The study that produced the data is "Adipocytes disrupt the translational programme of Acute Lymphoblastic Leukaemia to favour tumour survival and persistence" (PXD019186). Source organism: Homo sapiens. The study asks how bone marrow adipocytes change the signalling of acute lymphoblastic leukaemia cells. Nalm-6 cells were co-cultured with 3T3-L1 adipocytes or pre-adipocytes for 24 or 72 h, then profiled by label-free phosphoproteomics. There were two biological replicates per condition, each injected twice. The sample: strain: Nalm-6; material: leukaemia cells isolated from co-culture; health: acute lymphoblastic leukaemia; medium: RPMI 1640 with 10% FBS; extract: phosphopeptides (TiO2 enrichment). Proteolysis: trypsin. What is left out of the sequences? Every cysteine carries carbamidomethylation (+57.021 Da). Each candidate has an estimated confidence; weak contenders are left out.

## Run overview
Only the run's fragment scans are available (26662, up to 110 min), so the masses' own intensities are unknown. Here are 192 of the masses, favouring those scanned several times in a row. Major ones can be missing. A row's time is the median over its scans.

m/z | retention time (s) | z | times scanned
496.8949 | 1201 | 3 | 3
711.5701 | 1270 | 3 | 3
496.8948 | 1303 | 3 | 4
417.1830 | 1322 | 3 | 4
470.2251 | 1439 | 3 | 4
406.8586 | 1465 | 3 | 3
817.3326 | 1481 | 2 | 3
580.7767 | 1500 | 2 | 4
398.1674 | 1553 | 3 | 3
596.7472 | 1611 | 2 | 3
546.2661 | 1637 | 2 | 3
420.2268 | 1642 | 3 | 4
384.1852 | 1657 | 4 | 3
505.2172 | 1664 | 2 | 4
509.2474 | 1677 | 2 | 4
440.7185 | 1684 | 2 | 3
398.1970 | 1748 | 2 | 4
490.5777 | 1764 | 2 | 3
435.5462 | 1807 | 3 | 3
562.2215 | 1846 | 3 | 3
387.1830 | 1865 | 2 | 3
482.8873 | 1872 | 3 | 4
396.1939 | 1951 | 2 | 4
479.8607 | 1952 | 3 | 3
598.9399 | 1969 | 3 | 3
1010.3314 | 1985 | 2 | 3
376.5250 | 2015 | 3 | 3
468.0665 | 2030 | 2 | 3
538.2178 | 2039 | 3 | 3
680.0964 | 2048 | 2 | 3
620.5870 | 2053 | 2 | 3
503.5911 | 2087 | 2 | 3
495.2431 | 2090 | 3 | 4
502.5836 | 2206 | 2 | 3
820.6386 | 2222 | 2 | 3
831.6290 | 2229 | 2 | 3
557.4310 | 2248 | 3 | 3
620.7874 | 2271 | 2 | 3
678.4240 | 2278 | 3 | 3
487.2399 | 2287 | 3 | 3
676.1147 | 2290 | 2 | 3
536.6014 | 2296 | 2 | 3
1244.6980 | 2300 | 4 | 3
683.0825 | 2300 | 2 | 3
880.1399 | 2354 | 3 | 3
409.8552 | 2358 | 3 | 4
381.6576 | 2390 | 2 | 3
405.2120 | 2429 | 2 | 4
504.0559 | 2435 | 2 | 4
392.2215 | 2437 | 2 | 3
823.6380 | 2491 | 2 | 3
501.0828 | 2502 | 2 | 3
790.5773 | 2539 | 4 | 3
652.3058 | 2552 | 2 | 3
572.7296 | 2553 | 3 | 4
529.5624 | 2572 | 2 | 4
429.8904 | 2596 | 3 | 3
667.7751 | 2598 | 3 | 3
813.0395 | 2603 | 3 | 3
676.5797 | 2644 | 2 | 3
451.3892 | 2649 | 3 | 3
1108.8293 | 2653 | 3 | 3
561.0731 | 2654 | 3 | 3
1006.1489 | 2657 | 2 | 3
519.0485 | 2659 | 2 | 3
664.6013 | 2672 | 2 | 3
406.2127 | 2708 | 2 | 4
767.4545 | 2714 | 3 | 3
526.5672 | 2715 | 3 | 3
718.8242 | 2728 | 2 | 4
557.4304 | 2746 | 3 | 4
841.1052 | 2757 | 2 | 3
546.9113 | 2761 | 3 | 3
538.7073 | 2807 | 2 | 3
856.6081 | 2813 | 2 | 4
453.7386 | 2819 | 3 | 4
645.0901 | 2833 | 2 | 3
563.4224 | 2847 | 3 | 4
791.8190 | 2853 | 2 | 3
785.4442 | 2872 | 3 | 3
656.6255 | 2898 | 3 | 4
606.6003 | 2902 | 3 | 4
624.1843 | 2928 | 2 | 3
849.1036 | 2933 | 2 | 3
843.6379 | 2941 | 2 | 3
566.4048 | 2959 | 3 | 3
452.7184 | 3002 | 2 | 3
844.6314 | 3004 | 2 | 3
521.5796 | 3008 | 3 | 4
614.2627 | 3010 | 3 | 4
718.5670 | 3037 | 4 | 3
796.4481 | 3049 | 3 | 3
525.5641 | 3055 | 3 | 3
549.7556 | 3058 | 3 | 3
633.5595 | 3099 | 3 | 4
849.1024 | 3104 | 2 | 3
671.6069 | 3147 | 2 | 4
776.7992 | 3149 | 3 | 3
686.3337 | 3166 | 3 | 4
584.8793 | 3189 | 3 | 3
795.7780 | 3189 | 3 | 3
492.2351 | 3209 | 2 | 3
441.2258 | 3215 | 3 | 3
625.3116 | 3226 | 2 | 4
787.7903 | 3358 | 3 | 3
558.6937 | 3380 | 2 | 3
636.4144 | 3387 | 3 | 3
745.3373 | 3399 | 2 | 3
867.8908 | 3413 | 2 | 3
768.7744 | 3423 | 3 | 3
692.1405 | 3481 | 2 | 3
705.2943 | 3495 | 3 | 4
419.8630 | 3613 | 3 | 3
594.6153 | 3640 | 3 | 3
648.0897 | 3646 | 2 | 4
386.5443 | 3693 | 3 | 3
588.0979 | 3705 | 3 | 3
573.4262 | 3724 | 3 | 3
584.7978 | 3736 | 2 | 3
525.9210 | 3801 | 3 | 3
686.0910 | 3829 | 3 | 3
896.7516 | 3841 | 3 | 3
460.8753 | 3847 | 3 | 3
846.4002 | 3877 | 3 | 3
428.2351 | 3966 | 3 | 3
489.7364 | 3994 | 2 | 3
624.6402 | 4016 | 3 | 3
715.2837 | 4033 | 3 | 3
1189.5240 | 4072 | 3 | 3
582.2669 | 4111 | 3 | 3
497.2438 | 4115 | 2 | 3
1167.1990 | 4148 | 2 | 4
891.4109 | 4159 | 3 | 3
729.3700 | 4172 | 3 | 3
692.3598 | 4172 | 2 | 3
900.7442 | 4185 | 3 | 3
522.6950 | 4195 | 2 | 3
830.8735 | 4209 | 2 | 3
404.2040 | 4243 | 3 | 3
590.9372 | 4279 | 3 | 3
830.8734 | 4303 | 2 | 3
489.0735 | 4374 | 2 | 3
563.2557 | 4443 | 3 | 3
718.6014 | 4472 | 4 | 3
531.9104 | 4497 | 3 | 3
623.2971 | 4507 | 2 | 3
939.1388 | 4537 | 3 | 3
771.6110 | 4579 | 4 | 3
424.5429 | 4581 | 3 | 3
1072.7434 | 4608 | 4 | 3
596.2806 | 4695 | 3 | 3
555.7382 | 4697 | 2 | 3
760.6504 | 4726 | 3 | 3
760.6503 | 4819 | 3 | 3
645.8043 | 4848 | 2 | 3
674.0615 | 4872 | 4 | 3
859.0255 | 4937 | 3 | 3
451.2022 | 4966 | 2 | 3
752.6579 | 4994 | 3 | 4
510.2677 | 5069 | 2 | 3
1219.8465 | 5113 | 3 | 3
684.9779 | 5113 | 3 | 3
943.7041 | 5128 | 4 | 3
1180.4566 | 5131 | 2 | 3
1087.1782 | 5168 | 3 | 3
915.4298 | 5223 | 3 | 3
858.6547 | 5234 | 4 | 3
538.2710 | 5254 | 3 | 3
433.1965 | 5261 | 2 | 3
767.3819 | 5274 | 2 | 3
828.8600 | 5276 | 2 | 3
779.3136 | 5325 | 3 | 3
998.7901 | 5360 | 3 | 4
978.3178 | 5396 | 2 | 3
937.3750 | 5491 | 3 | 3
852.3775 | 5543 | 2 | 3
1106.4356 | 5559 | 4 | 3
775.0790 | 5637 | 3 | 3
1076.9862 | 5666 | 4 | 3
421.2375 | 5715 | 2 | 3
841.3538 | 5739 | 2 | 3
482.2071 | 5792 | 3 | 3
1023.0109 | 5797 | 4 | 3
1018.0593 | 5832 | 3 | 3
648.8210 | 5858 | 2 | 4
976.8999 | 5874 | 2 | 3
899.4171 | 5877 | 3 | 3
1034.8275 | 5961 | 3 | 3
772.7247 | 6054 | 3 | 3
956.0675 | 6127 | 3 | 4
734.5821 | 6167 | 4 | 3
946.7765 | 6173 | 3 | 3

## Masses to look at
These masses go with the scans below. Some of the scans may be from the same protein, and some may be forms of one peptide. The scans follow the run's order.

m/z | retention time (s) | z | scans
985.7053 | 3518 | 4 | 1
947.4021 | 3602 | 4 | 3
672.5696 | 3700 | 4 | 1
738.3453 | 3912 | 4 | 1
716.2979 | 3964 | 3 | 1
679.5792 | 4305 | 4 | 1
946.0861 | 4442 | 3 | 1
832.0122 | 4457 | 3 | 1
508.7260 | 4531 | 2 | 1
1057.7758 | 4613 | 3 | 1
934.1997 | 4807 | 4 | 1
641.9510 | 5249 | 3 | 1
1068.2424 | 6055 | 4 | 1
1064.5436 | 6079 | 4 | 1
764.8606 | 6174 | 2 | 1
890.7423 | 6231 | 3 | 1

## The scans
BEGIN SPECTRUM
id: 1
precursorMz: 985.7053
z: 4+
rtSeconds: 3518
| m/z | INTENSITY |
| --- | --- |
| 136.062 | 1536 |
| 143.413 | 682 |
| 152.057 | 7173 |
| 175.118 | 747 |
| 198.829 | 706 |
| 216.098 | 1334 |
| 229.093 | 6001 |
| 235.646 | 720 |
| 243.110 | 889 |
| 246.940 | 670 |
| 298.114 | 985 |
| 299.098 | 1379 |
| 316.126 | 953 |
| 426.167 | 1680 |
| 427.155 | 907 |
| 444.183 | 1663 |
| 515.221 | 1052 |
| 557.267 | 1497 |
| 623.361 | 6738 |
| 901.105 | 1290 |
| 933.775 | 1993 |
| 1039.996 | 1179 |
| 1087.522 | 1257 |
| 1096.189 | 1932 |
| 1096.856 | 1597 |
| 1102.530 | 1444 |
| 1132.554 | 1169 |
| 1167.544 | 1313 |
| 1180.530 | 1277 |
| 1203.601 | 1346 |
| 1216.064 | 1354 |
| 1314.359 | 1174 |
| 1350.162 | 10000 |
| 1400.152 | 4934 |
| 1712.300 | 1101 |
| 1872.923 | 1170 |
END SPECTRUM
Best match: NNSQIASGQNQPQAAAGSHQLSMGQPHNAAGPS[Phospho]PHTLR (tentative, 50%)
Peak annotations: y1 175.118, y5 623.361, y22²⁺ 1180.530, y23²⁺ 1216.064, b2 229.093, b3 316.126, b4 444.183, b5 557.267, b3-H2O 298.114, b3-NH3 299.098, b4-H2O 426.167, b4-NH3 427.155, int. ASG 216.098

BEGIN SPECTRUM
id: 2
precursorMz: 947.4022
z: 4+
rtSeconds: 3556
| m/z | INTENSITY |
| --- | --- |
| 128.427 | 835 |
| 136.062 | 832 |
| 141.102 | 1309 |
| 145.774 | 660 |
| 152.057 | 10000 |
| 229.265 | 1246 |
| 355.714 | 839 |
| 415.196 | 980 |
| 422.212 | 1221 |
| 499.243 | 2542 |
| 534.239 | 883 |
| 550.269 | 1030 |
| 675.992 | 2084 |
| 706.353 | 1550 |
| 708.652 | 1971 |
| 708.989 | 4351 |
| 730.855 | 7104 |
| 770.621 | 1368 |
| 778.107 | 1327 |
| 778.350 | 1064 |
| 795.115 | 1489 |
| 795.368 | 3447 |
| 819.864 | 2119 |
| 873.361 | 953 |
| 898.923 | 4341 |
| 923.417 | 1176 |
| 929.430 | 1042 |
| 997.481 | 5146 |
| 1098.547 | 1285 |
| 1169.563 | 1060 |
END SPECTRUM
Best match: IWDPTPSHT[Phospho]PAGAAT[Phospho]PGRGDT[Phospho]PGHATPGHGGATSSAR (speculative, 10%); else IWDPT[Phospho]PSHT[Phospho]PAGAATPGRGDT[Phospho]PGHATPGHGGATSSAR (speculative, 10%); else IWDPT[Phospho]PSHTPAGAAT[Phospho]PGRGDT[Phospho]PGHATPGHGGATSSAR (speculative, 10%); else IWDPT[Phospho]PSHT[Phospho]PAGAAT[Phospho]PGRGDTPGHATPGHGGATSSAR (speculative, 5%)
The doubt is over which residue is modified.
Peak annotations, taking the likeliest candidate: y8 706.353, y9²⁺ 422.212, y11 997.481, y11²⁺ 499.243, y12 1098.547, y13 1169.563, y16²⁺ 730.855, y22³⁺ 708.652, b3 415.196, b24³⁺ 873.361, y22³⁺ M+1 708.989

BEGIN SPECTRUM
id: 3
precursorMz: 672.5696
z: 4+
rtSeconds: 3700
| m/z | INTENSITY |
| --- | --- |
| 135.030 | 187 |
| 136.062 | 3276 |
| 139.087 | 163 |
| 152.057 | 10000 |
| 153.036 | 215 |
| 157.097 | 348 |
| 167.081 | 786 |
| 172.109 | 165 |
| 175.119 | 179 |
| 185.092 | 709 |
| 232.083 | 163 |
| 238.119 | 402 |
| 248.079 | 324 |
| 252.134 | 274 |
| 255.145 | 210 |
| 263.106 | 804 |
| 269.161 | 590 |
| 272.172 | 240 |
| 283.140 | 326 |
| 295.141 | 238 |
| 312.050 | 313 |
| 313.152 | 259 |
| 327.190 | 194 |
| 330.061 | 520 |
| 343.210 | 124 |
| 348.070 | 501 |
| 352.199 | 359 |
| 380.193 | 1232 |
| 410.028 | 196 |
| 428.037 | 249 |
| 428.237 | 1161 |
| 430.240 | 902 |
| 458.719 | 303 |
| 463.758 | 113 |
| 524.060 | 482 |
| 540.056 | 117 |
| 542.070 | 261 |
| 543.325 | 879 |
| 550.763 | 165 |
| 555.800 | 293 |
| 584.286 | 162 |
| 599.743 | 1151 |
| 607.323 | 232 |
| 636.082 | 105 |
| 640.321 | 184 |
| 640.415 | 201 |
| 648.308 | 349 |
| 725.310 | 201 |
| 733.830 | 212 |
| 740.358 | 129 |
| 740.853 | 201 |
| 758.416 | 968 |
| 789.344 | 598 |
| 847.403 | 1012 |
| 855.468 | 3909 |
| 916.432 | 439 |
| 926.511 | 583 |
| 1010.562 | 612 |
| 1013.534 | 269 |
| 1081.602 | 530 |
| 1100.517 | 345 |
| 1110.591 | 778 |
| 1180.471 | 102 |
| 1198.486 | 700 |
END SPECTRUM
Best match: SPS[Phospho]PPTQHTGQPPGQPSAPSQLSAPR (tentative, 55%); else S[Phospho]PSPPTQHTGQPPGQPSAPSQLSAPR (speculative, 25%); else SPSPPTQHT[Phospho]GQPPGQPSAPSQLSAPR (speculative, 10%); else SPSPPT[Phospho]QHTGQPPGQPSAPSQLSAPR (speculative, 5%)
The doubt is over which residue is modified.
Peak annotations, taking the likeliest candidate: y1 175.119, y2 272.172, y3 343.210, y3²⁺ 172.109, y4 430.240, y5 543.325, y7 758.416, y8 855.468, y8²⁺ 428.237, y9 926.511, y9²⁺ 463.758, y10 1013.534, y11 1110.591, y11²⁺ 555.800, b2 185.092, b11 1198.486, b11²⁺ 599.743, b14²⁺ 725.310, b15²⁺ 789.344, y2-NH3 255.145, y6-H2O²⁺ 327.190, b2-H2O 167.081, b11-H3PO4 1100.517, b11-H2O 1180.471, b11-H3PO4²⁺ 550.763, b15-H3PO4²⁺ 740.358, b19-H3PO4²⁺ 916.432, a2 157.097, int. PPG 252.134, int. GQP 283.140, int. QPS-H2O 295.141, int. QPS 313.152, int. GQPP 380.193, b15-H3PO4²⁺ M+1 740.853

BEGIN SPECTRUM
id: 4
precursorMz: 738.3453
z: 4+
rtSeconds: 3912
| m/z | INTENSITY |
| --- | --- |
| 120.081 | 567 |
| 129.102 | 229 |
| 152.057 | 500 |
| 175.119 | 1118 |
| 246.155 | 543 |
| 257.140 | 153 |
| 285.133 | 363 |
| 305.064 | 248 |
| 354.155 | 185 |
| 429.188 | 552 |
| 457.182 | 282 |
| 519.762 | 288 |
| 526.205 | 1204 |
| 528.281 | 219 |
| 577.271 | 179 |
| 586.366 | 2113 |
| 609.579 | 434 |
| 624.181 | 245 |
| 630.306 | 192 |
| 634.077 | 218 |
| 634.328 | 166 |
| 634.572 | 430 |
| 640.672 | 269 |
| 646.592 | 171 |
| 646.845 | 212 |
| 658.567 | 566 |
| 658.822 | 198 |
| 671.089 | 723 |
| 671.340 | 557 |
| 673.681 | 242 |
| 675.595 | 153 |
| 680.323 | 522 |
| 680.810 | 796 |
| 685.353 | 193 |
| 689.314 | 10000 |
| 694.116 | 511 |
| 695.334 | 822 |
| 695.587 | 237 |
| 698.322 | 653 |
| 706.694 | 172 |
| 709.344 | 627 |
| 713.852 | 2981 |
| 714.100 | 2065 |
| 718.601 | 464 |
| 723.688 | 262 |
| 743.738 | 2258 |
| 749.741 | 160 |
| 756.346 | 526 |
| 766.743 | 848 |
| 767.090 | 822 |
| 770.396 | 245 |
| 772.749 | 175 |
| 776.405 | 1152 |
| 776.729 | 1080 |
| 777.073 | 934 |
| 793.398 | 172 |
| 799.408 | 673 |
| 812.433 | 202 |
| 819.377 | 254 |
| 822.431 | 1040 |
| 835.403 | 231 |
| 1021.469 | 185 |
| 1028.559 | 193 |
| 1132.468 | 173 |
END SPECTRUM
Best match: GDFHS[Phospho]PIVLGRPPNTEDRES[Phospho]PSVKR (good, 90%)
Peak annotations: y1 175.119, y5 586.366, y8²⁺ 519.762, y9²⁺ 577.271, y20³⁺ 776.405, y22⁴⁺ 658.567, y23⁴⁺ 695.334, b4 457.182, b5 624.181, b11²⁺ 630.306, y9-H3PO4²⁺ 528.281, b5-H3PO4 526.205, b8-H3PO4 835.403, a4 429.188, precursor-H3PO4⁴⁺ 713.852, imm F 120.081, y22⁴⁺ M+1 658.822, y23⁴⁺ M+1 695.587, precursor-H3PO4⁴⁺ M+1 714.100

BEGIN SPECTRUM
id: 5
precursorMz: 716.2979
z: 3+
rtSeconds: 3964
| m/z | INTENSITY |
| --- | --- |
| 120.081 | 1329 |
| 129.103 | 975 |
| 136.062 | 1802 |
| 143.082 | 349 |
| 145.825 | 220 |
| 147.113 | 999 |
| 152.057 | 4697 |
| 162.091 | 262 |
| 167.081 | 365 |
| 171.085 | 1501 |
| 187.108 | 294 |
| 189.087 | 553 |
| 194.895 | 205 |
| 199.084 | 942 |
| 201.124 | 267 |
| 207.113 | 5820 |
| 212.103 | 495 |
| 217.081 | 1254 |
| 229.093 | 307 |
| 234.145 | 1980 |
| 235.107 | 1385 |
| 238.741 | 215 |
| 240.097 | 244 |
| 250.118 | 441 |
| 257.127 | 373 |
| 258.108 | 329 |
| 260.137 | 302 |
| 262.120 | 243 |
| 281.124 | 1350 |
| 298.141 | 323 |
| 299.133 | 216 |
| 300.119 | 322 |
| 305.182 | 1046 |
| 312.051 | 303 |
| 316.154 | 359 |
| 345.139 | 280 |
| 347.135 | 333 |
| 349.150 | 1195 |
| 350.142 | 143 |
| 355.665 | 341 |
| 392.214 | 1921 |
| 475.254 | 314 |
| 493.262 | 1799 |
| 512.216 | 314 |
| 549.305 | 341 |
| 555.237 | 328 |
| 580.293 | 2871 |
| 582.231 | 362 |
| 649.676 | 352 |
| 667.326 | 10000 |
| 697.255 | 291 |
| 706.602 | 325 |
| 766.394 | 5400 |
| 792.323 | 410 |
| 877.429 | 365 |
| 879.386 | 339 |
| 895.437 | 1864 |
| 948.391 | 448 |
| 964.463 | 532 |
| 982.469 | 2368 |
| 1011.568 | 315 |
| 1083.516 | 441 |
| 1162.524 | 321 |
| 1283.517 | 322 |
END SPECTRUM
Best match: SFNYS[Phospho]PNSSTSEVSSTSASK (good, 95%)
Peak annotations: y1 147.113, y2 234.145, y3 305.182, y4 392.214, y5 493.262, y6 580.293, y7 667.326, y8 766.394, y9 895.437, y10 982.469, y11 1083.516, b2 235.107, b3 349.150, b4 512.216, y1-H2O 129.103, y5-H2O 475.254, y9-H2O 877.429, y10-H2O 964.463, b12-H3PO4 1283.517, a2 207.113, int. VS 187.108, int. ST 189.087, int. PN 212.103, int. SE 217.081, int. FN 262.120, int. PNS-H2O 281.124, int. PNS 299.133, imm F 120.081

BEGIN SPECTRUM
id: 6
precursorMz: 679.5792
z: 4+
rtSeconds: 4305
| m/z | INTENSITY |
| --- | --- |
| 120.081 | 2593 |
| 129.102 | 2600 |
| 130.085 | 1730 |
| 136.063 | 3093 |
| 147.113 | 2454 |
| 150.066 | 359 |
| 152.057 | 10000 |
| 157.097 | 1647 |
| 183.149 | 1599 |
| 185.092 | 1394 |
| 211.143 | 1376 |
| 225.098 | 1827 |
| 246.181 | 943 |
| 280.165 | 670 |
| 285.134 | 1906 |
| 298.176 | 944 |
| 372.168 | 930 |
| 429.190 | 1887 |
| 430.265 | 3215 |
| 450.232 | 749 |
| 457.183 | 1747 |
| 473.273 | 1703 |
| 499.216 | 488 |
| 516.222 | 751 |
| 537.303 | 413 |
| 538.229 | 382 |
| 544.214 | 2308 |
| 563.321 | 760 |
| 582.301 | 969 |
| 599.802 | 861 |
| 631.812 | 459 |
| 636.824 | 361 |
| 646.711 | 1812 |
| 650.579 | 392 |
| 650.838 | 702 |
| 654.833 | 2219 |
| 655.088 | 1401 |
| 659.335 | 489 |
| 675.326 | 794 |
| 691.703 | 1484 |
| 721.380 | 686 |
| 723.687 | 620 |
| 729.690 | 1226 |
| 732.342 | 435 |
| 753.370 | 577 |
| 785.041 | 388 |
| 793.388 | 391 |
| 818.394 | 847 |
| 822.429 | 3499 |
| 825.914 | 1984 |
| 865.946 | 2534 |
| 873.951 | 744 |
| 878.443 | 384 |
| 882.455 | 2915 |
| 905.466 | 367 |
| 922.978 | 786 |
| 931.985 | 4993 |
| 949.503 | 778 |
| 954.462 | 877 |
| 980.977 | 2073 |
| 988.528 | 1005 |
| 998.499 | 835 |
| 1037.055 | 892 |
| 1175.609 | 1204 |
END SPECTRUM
Best match: GDFHSPIVLGRPPNTEDRES[Phospho]PSVK isolated at M+1 (good, 90%)
Peak annotations: y1 147.113, y2 246.181, y4 430.265, y8²⁺ 499.216, y17²⁺ 980.977, y20³⁺ 753.370, b4 457.183, b5 544.214, y1-H2O 129.102, y1-NH3 130.085, y8-H3PO4²⁺ 450.232, y15-H3PO4²⁺ 825.914, y16-H3PO4²⁺ 882.455, y17-H3PO4²⁺ 931.985, y18-H3PO4²⁺ 988.528, y19-H3PO4²⁺ 1037.055, a4 429.190, a5 516.222, precursor-H3PO4⁴⁺ 654.833, int. SPI-H2O 280.165, int. SPI 298.176, int. FHS 372.168, imm F 120.081, precursor-H3PO4⁴⁺ M+1 655.088

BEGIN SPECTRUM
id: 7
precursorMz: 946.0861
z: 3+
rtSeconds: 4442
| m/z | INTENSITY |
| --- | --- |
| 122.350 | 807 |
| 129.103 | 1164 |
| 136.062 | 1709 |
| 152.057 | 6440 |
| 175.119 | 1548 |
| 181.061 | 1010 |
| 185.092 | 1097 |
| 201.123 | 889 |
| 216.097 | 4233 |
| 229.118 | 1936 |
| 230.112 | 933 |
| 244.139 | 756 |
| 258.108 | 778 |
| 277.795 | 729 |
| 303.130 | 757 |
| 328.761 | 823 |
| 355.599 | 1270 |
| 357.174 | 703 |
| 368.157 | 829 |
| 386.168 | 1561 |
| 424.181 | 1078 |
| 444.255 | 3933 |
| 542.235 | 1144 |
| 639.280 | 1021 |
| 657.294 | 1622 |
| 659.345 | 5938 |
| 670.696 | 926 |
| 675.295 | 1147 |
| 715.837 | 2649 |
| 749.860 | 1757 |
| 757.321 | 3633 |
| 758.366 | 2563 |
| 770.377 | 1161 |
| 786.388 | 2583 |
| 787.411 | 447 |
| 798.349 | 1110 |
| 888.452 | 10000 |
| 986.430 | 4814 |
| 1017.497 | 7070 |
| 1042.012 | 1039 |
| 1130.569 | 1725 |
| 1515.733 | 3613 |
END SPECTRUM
Best match: SQSSEGVSSLSSSPSNSLETQSQSLS[Phospho]R (fair, 70%); else SQSSEGVSSLSSSPSNSLETQSQS[Phospho]LSR (speculative, 20%)
The doubt is over which residue is modified.
Peak annotations, taking the likeliest candidate: y1 175.119, y4 542.235, y6 757.321, y8 986.430, b2 216.097, b3 303.130, b7 675.295, y2-H3PO4 244.139, y4-H3PO4 444.255, y6-H3PO4 659.345, y7-H3PO4 787.411, y8-H3PO4 888.452, y9-H3PO4 1017.497, y10-H3PO4 1130.569, y14-H3PO4 1515.733, y14-H3PO4²⁺ 758.366, y14-H2O²⁺ 798.349, int. SP 185.092, int. SL 201.123, int. TQ 230.112, int. SPSN 386.168

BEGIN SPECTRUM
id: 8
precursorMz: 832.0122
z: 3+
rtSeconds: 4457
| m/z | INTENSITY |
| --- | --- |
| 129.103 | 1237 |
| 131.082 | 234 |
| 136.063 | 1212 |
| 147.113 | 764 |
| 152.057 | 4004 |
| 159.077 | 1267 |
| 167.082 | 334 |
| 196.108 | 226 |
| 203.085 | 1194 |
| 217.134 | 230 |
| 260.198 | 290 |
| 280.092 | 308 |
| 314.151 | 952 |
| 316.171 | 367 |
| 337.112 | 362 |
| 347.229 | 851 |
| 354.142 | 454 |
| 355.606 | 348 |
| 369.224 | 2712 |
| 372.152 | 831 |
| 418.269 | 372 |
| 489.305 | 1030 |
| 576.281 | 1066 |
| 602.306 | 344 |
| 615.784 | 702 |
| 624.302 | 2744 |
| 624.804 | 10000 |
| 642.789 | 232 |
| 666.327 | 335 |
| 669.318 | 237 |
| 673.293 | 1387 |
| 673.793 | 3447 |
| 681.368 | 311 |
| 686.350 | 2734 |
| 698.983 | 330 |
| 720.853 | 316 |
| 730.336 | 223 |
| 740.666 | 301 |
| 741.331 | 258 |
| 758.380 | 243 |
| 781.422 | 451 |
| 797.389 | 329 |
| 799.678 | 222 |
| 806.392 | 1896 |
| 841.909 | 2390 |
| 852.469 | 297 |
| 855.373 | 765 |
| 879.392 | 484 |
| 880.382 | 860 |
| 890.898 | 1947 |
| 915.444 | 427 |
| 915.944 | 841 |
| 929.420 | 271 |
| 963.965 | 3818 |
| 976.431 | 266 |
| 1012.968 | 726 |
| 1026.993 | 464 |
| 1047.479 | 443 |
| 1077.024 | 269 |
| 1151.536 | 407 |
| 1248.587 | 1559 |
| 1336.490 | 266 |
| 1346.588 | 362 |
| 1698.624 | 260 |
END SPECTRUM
Best match: TGSGS[Phospho]PFAGNS[Phospho]PAREGEQDAASLK (good, 90%); else TGS[Phospho]GSPFAGNS[Phospho]PAREGEQDAASLK (speculative, 5%)
The doubt is over which residue is modified.
Peak annotations, taking the likeliest candidate: y1 147.113, y2 260.198, y3 347.229, y4 418.269, y5 489.305, y11²⁺ 602.306, y13²⁺ 686.350, y16²⁺ 855.373, y17²⁺ 890.898, y19²⁺ 1012.968, b2 159.077, y1-H2O 129.103, y14-H3PO4²⁺ 720.853, y16-H3PO4²⁺ 806.392, y17-H3PO4²⁺ 841.909, y18-H3PO4²⁺ 915.444, y19-H3PO4²⁺ 963.965, b5-H3PO4 372.152, a2 131.082, y18-H3PO4²⁺ M+1 915.944

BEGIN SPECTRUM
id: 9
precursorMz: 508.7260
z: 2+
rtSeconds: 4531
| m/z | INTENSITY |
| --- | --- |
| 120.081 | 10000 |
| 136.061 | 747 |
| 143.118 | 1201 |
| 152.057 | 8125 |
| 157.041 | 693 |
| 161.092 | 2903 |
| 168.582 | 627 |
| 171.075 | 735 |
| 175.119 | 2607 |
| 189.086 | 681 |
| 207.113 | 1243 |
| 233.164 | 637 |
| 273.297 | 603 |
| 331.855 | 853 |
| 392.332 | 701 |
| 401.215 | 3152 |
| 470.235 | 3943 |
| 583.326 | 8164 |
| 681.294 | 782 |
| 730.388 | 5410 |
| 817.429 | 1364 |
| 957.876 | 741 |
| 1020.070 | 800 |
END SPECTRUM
Best match: TSFLS[Phospho]PER (firm, 99%)
Peak annotations: y1 175.119, y3 401.215, y5 681.294, b2 189.086, y4-H3PO4 470.235, y5-H3PO4 583.326, y6-H3PO4 730.388, y7-H3PO4 817.429, b2-H2O 171.075, a2 161.092, imm F 120.081

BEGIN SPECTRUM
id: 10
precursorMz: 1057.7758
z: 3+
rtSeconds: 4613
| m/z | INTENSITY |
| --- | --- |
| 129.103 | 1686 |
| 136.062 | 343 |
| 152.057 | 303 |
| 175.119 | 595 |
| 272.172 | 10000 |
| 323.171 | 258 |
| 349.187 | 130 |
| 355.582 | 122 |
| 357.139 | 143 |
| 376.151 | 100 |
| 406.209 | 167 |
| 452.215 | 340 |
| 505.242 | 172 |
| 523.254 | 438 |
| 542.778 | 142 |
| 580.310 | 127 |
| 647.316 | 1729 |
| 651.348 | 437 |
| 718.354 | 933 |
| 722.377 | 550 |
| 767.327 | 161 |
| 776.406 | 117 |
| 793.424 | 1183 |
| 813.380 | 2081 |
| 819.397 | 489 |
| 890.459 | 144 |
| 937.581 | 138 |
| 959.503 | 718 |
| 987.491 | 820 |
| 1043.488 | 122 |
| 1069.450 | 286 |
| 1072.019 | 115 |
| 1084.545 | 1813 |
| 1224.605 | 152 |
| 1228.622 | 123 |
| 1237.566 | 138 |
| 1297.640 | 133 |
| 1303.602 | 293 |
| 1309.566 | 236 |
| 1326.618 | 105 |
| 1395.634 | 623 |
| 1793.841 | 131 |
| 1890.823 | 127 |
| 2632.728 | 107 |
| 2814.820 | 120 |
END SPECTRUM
Best match: AAKPGPAEAPS[Phospho]PTAS[Phospho]PSGDAS[Phospho]PPATAPYDPR (fair, 80%)
Peak annotations: y1 175.119, y2 272.172, y5 647.316, y6 718.354, y7 819.397, y9 987.491, y10 1084.545, y10²⁺ 542.778, b8 722.377, b9 793.424, b14 1326.618, y12-H3PO4 1224.605, b9-NH3 776.406, b11-H3PO4 959.503, b13-H2O 1237.566, b14-H3PO4 1228.622, b15-H3PO4 1395.634, int. PGPA 323.171, int. PSGD 357.139, int. PYD 376.151, int. PGPAE 452.215, int. PGPAEA 523.254

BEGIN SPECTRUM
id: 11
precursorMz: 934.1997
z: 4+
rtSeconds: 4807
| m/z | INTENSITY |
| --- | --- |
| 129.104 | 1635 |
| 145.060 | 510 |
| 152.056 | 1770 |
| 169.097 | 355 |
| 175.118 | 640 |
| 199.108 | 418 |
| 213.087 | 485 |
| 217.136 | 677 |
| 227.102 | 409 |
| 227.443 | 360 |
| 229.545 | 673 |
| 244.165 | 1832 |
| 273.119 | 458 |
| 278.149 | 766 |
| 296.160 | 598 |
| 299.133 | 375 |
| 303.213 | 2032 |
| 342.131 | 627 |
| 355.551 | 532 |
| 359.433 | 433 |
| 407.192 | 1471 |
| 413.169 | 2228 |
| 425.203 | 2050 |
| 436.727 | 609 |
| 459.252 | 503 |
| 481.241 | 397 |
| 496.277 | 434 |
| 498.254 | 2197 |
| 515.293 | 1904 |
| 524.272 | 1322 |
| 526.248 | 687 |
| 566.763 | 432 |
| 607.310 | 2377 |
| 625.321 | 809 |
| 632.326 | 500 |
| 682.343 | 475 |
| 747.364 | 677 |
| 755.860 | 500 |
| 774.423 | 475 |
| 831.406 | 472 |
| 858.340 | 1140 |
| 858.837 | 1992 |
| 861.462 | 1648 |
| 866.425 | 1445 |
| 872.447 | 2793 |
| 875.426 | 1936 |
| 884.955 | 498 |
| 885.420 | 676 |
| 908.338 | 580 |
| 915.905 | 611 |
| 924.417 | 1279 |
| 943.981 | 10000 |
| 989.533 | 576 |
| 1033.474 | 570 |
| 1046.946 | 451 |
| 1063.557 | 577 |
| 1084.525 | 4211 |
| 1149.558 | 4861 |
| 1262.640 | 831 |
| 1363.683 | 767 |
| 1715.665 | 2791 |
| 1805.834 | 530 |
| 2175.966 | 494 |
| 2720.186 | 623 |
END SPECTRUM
Best match: LPSNSLGFTATHNTS[Phospho]PAAPPTEVTICQSSEVSKPK (speculative, 30%); else LPSNS[Phospho]LGFTATHNTSPAAPPTEVTICQSSEVSKPK (speculative, 20%); else LPS[Phospho]NSLGFTATHNTSPAAPPTEVTICQSSEVSKPK (speculative, 20%); else LPSNSLGFT[Phospho]ATHNTSPAAPPTEVTICQSSEVSKPK (speculative, 5%)
The doubt is over which residue is modified.
Peak annotations, taking the likeliest candidate: y2 244.165, y7 774.423, y8 861.462, y9 989.533, y10 1149.558, y11 1262.640, y12 1363.683, y12²⁺ 682.343, y17²⁺ 943.981, y20²⁺ 1063.557, b18²⁺ 924.417, y10-NH3²⁺ 566.763, b5-H2O 481.241, b15-H3PO4²⁺ 755.860, b18-H3PO4²⁺ 875.426, b18-NH3²⁺ 915.905, int. PPT-H2O 278.149, int. PPT 296.160, int. PSN 299.133, int. PPTE 425.203, int. PPTEV 524.272, int. PPTEVT 625.321

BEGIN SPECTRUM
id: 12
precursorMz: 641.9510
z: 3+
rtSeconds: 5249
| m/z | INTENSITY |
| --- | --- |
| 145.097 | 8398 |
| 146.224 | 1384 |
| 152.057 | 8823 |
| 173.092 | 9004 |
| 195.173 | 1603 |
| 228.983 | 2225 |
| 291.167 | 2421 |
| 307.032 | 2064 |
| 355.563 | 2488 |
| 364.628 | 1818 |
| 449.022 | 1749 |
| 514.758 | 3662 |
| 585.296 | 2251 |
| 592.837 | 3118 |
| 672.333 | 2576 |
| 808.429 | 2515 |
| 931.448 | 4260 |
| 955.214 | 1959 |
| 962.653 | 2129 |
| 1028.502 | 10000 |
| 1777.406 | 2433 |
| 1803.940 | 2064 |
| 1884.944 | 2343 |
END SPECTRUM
Best match: TAESQT[Phospho]PTPSATSFFSGK (fair, 65%); else TAES[Phospho]QTPTPSATSFFSGK (speculative, 20%)
The doubt is over which residue is modified.
Peak annotations, taking the likeliest candidate: y3 291.167, y5 585.296, y6 672.333, y9 931.448, y10 1028.502, y10²⁺ 514.758, b2 173.092, a2 145.097

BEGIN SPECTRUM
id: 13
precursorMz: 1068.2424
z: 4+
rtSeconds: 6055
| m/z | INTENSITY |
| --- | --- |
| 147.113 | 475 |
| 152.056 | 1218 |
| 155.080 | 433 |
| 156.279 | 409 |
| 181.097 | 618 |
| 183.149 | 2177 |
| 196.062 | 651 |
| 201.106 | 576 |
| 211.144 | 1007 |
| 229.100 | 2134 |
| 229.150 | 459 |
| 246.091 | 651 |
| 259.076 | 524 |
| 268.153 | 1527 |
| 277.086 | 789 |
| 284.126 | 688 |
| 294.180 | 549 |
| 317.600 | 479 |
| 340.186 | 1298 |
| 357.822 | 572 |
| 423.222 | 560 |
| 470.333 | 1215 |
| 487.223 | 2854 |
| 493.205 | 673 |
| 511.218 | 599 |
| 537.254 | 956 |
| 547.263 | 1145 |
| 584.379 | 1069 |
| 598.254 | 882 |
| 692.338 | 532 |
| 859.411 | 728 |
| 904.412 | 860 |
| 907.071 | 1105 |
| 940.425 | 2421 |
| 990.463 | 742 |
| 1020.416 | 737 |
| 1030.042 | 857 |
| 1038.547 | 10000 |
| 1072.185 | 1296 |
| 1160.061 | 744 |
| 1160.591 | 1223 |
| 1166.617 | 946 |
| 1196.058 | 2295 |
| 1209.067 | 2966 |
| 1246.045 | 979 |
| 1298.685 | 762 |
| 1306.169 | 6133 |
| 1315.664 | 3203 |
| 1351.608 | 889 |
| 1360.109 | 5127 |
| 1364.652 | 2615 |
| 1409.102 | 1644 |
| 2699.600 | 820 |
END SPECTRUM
Best match: no reliable match

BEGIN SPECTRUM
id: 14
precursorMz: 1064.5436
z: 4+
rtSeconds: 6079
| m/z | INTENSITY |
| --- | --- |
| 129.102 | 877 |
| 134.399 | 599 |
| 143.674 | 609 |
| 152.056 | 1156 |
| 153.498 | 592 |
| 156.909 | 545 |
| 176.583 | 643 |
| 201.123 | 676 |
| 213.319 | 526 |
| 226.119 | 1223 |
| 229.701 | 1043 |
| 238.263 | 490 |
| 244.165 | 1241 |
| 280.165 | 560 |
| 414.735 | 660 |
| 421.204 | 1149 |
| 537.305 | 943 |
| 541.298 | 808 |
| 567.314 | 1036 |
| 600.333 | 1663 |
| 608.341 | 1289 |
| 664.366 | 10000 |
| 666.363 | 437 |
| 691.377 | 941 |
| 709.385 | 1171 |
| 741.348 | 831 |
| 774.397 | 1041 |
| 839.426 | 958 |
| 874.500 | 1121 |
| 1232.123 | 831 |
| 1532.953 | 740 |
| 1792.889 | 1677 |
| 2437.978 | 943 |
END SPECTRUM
Best match: EVEQPRPQDSNLSLTVPAPTVAATPQLVTSSS[Phospho]PLPPPEPK (speculative, 25%); else EVEQPRPQDSNLSLTVPAPTVAAT[Phospho]PQLVTSSSPLPPPEPK (speculative, 10%); else EVEQPRPQDSNLSLTVPAPTVAATPQLVTSS[Phospho]SPLPPPEPK (speculative, 5%)
The doubt is over which residue is modified.
Peak annotations, taking the likeliest candidate: y2 244.165, y5 567.314, y6 664.366, y8 874.500, y1-H2O 129.102, a2 201.123, int. PAPTVA 537.305, int. PTVAAT 541.298

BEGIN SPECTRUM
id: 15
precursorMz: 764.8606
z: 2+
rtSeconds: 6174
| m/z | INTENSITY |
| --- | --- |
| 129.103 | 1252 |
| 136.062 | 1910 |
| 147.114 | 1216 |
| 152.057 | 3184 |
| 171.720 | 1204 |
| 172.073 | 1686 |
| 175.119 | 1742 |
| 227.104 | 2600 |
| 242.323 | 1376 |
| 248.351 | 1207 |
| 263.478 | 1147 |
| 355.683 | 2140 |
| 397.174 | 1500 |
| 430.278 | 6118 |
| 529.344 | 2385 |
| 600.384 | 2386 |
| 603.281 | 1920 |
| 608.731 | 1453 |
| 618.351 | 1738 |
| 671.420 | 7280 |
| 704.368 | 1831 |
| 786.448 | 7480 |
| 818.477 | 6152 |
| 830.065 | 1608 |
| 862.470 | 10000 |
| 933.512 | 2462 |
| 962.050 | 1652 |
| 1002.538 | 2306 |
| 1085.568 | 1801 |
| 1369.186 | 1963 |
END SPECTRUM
Best match: NGGSLS[Phospho]FDAAVALAR (good, 85%); else NGGS[Phospho]LSFDAAVALAR (speculative, 10%)
The doubt is over which residue is modified.
Peak annotations, taking the likeliest candidate: y1 175.119, y4 430.278, y5 529.344, y6 600.384, y7 671.420, y8 786.448, y9 933.512, b2 172.073, y10-H3PO4 1002.538

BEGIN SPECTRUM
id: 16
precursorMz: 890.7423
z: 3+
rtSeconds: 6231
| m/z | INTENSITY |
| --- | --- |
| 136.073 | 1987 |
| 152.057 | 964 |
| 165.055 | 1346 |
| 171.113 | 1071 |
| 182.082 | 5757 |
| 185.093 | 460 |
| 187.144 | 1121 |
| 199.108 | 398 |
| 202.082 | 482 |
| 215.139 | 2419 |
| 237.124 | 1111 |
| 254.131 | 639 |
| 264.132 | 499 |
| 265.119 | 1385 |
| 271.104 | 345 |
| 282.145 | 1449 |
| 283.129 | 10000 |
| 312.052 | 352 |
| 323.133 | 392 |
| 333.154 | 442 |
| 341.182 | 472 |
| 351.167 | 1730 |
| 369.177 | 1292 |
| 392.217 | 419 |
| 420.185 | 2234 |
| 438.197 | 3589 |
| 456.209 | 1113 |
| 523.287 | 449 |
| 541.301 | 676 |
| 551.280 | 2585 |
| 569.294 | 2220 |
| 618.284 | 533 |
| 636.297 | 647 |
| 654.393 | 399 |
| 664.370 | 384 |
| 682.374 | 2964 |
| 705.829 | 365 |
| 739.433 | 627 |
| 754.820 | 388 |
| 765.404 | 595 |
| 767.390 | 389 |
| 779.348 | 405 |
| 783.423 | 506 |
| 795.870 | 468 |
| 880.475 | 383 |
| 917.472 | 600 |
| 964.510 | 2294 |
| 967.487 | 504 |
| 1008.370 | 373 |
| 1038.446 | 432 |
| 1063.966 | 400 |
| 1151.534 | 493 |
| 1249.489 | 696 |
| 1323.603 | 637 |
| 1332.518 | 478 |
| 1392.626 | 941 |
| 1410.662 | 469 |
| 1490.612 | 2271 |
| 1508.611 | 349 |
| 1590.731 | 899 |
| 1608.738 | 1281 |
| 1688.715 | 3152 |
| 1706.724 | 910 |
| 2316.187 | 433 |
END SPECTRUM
Best match: SNS[Phospho]SGNLHMAGLTASPTPPSSSIITY (tentative, 45%); else SNSS[Phospho]GNLHMAGLTASPTPPSSSIITY (tentative, 40%); else S[Phospho]NSSGNLHMAGLTASPTPPSSSIITY (speculative, 5%)
The doubt is over which residue is modified.
Peak annotations, taking the likeliest candidate: y1 182.082, y2 283.129, y9 964.510, b2 202.082, b9 1008.370, b12 1249.489, b15 1508.611, b15²⁺ 754.820, b17 1706.724, y2-H2O 265.119, b3-H3PO4 271.104, b8-H3PO4 779.348, b11-H3PO4 1038.446, b12-H3PO4 1151.534, b13-H2O 1332.518, b14-H3PO4 1323.603, b15-H3PO4 1410.662, b15-H2O 1490.612, b15-H3PO4²⁺ 705.829, b17-H3PO4 1608.738, b17-H2O 1688.715, int. GL 171.113, int. SP 185.093, int. LT-CO 187.144, int. PT 199.108, int. LT 215.139, int. PPS 282.145, int. PPSS 369.177, int. PPSSS 456.209, int. PPSSSI 569.294, imm Y 136.073

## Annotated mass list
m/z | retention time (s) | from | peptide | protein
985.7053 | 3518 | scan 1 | NNSQIASGQNQPQAAAGSHQLSMGQPHNAAGPS[Phospho]PHTLR (uncertain) | ARHGAP17, if the peptide is right
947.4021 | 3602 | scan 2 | IWDPTPSHT[Phospho]PAGAAT[Phospho]PGRGDT[Phospho]PGHATPGHGGATSSAR (only a guess) | SF3B1, if the peptide is right
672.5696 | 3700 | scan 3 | SPS[Phospho]PPTQHTGQPPGQPSAPSQLSAPR (site uncertain) | ARHGAP17
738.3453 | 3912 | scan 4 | GDFHS[Phospho]PIVLGRPPNTEDRES[Phospho]PSVKR | MEF2A
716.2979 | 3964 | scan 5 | SFNYS[Phospho]PNSSTSEVSSTSASK | RPRD2
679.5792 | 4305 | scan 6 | GDFHSPIVLGRPPNTEDRES[Phospho]PSVK isolated at M+1 | MEF2A
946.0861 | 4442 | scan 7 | SQSSEGVSSLSSSPSNSLETQSQSLS[Phospho]R (site uncertain) | UBE4B
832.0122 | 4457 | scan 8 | TGSGS[Phospho]PFAGNS[Phospho]PAREGEQDAASLK (site uncertain) | ZC3H4
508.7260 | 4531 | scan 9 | TSFLS[Phospho]PER | GAB3
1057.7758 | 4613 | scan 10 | AAKPGPAEAPS[Phospho]PTAS[Phospho]PSGDAS[Phospho]PPATAPYDPR (uncertain) | ZC3H4, if the peptide is right
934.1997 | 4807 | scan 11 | LPSNSLGFTATHNTS[Phospho]PAAPPTEVTICQSSEVSKPK (only a guess) | RPRD2, if the peptide is right
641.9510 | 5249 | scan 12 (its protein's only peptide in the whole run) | TAESQT[Phospho]PTPSATSFFSGK (site uncertain) | ADAR (rests on one peptide)
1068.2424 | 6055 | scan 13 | unknown | -
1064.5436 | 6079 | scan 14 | EVEQPRPQDSNLSLTVPAPTVAATPQLVTSSS[Phospho]PLPPPEPK (only a guess) | PHF8, if the peptide is right
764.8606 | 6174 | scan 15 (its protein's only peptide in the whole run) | NGGSLS[Phospho]FDAAVALAR (site uncertain) | ARHGAP30 (rests on one peptide)
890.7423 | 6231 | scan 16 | SNS[Phospho]SGNLHMAGLTASPTPPSSSIITY (site uncertain) | TLK1

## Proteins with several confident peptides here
- Scans 4 and 6: 2 peptides of Myocyte-specific enhancer factor 2A (MEF2A, Q02078). These scans cover residues 475-499 of its 507 residues.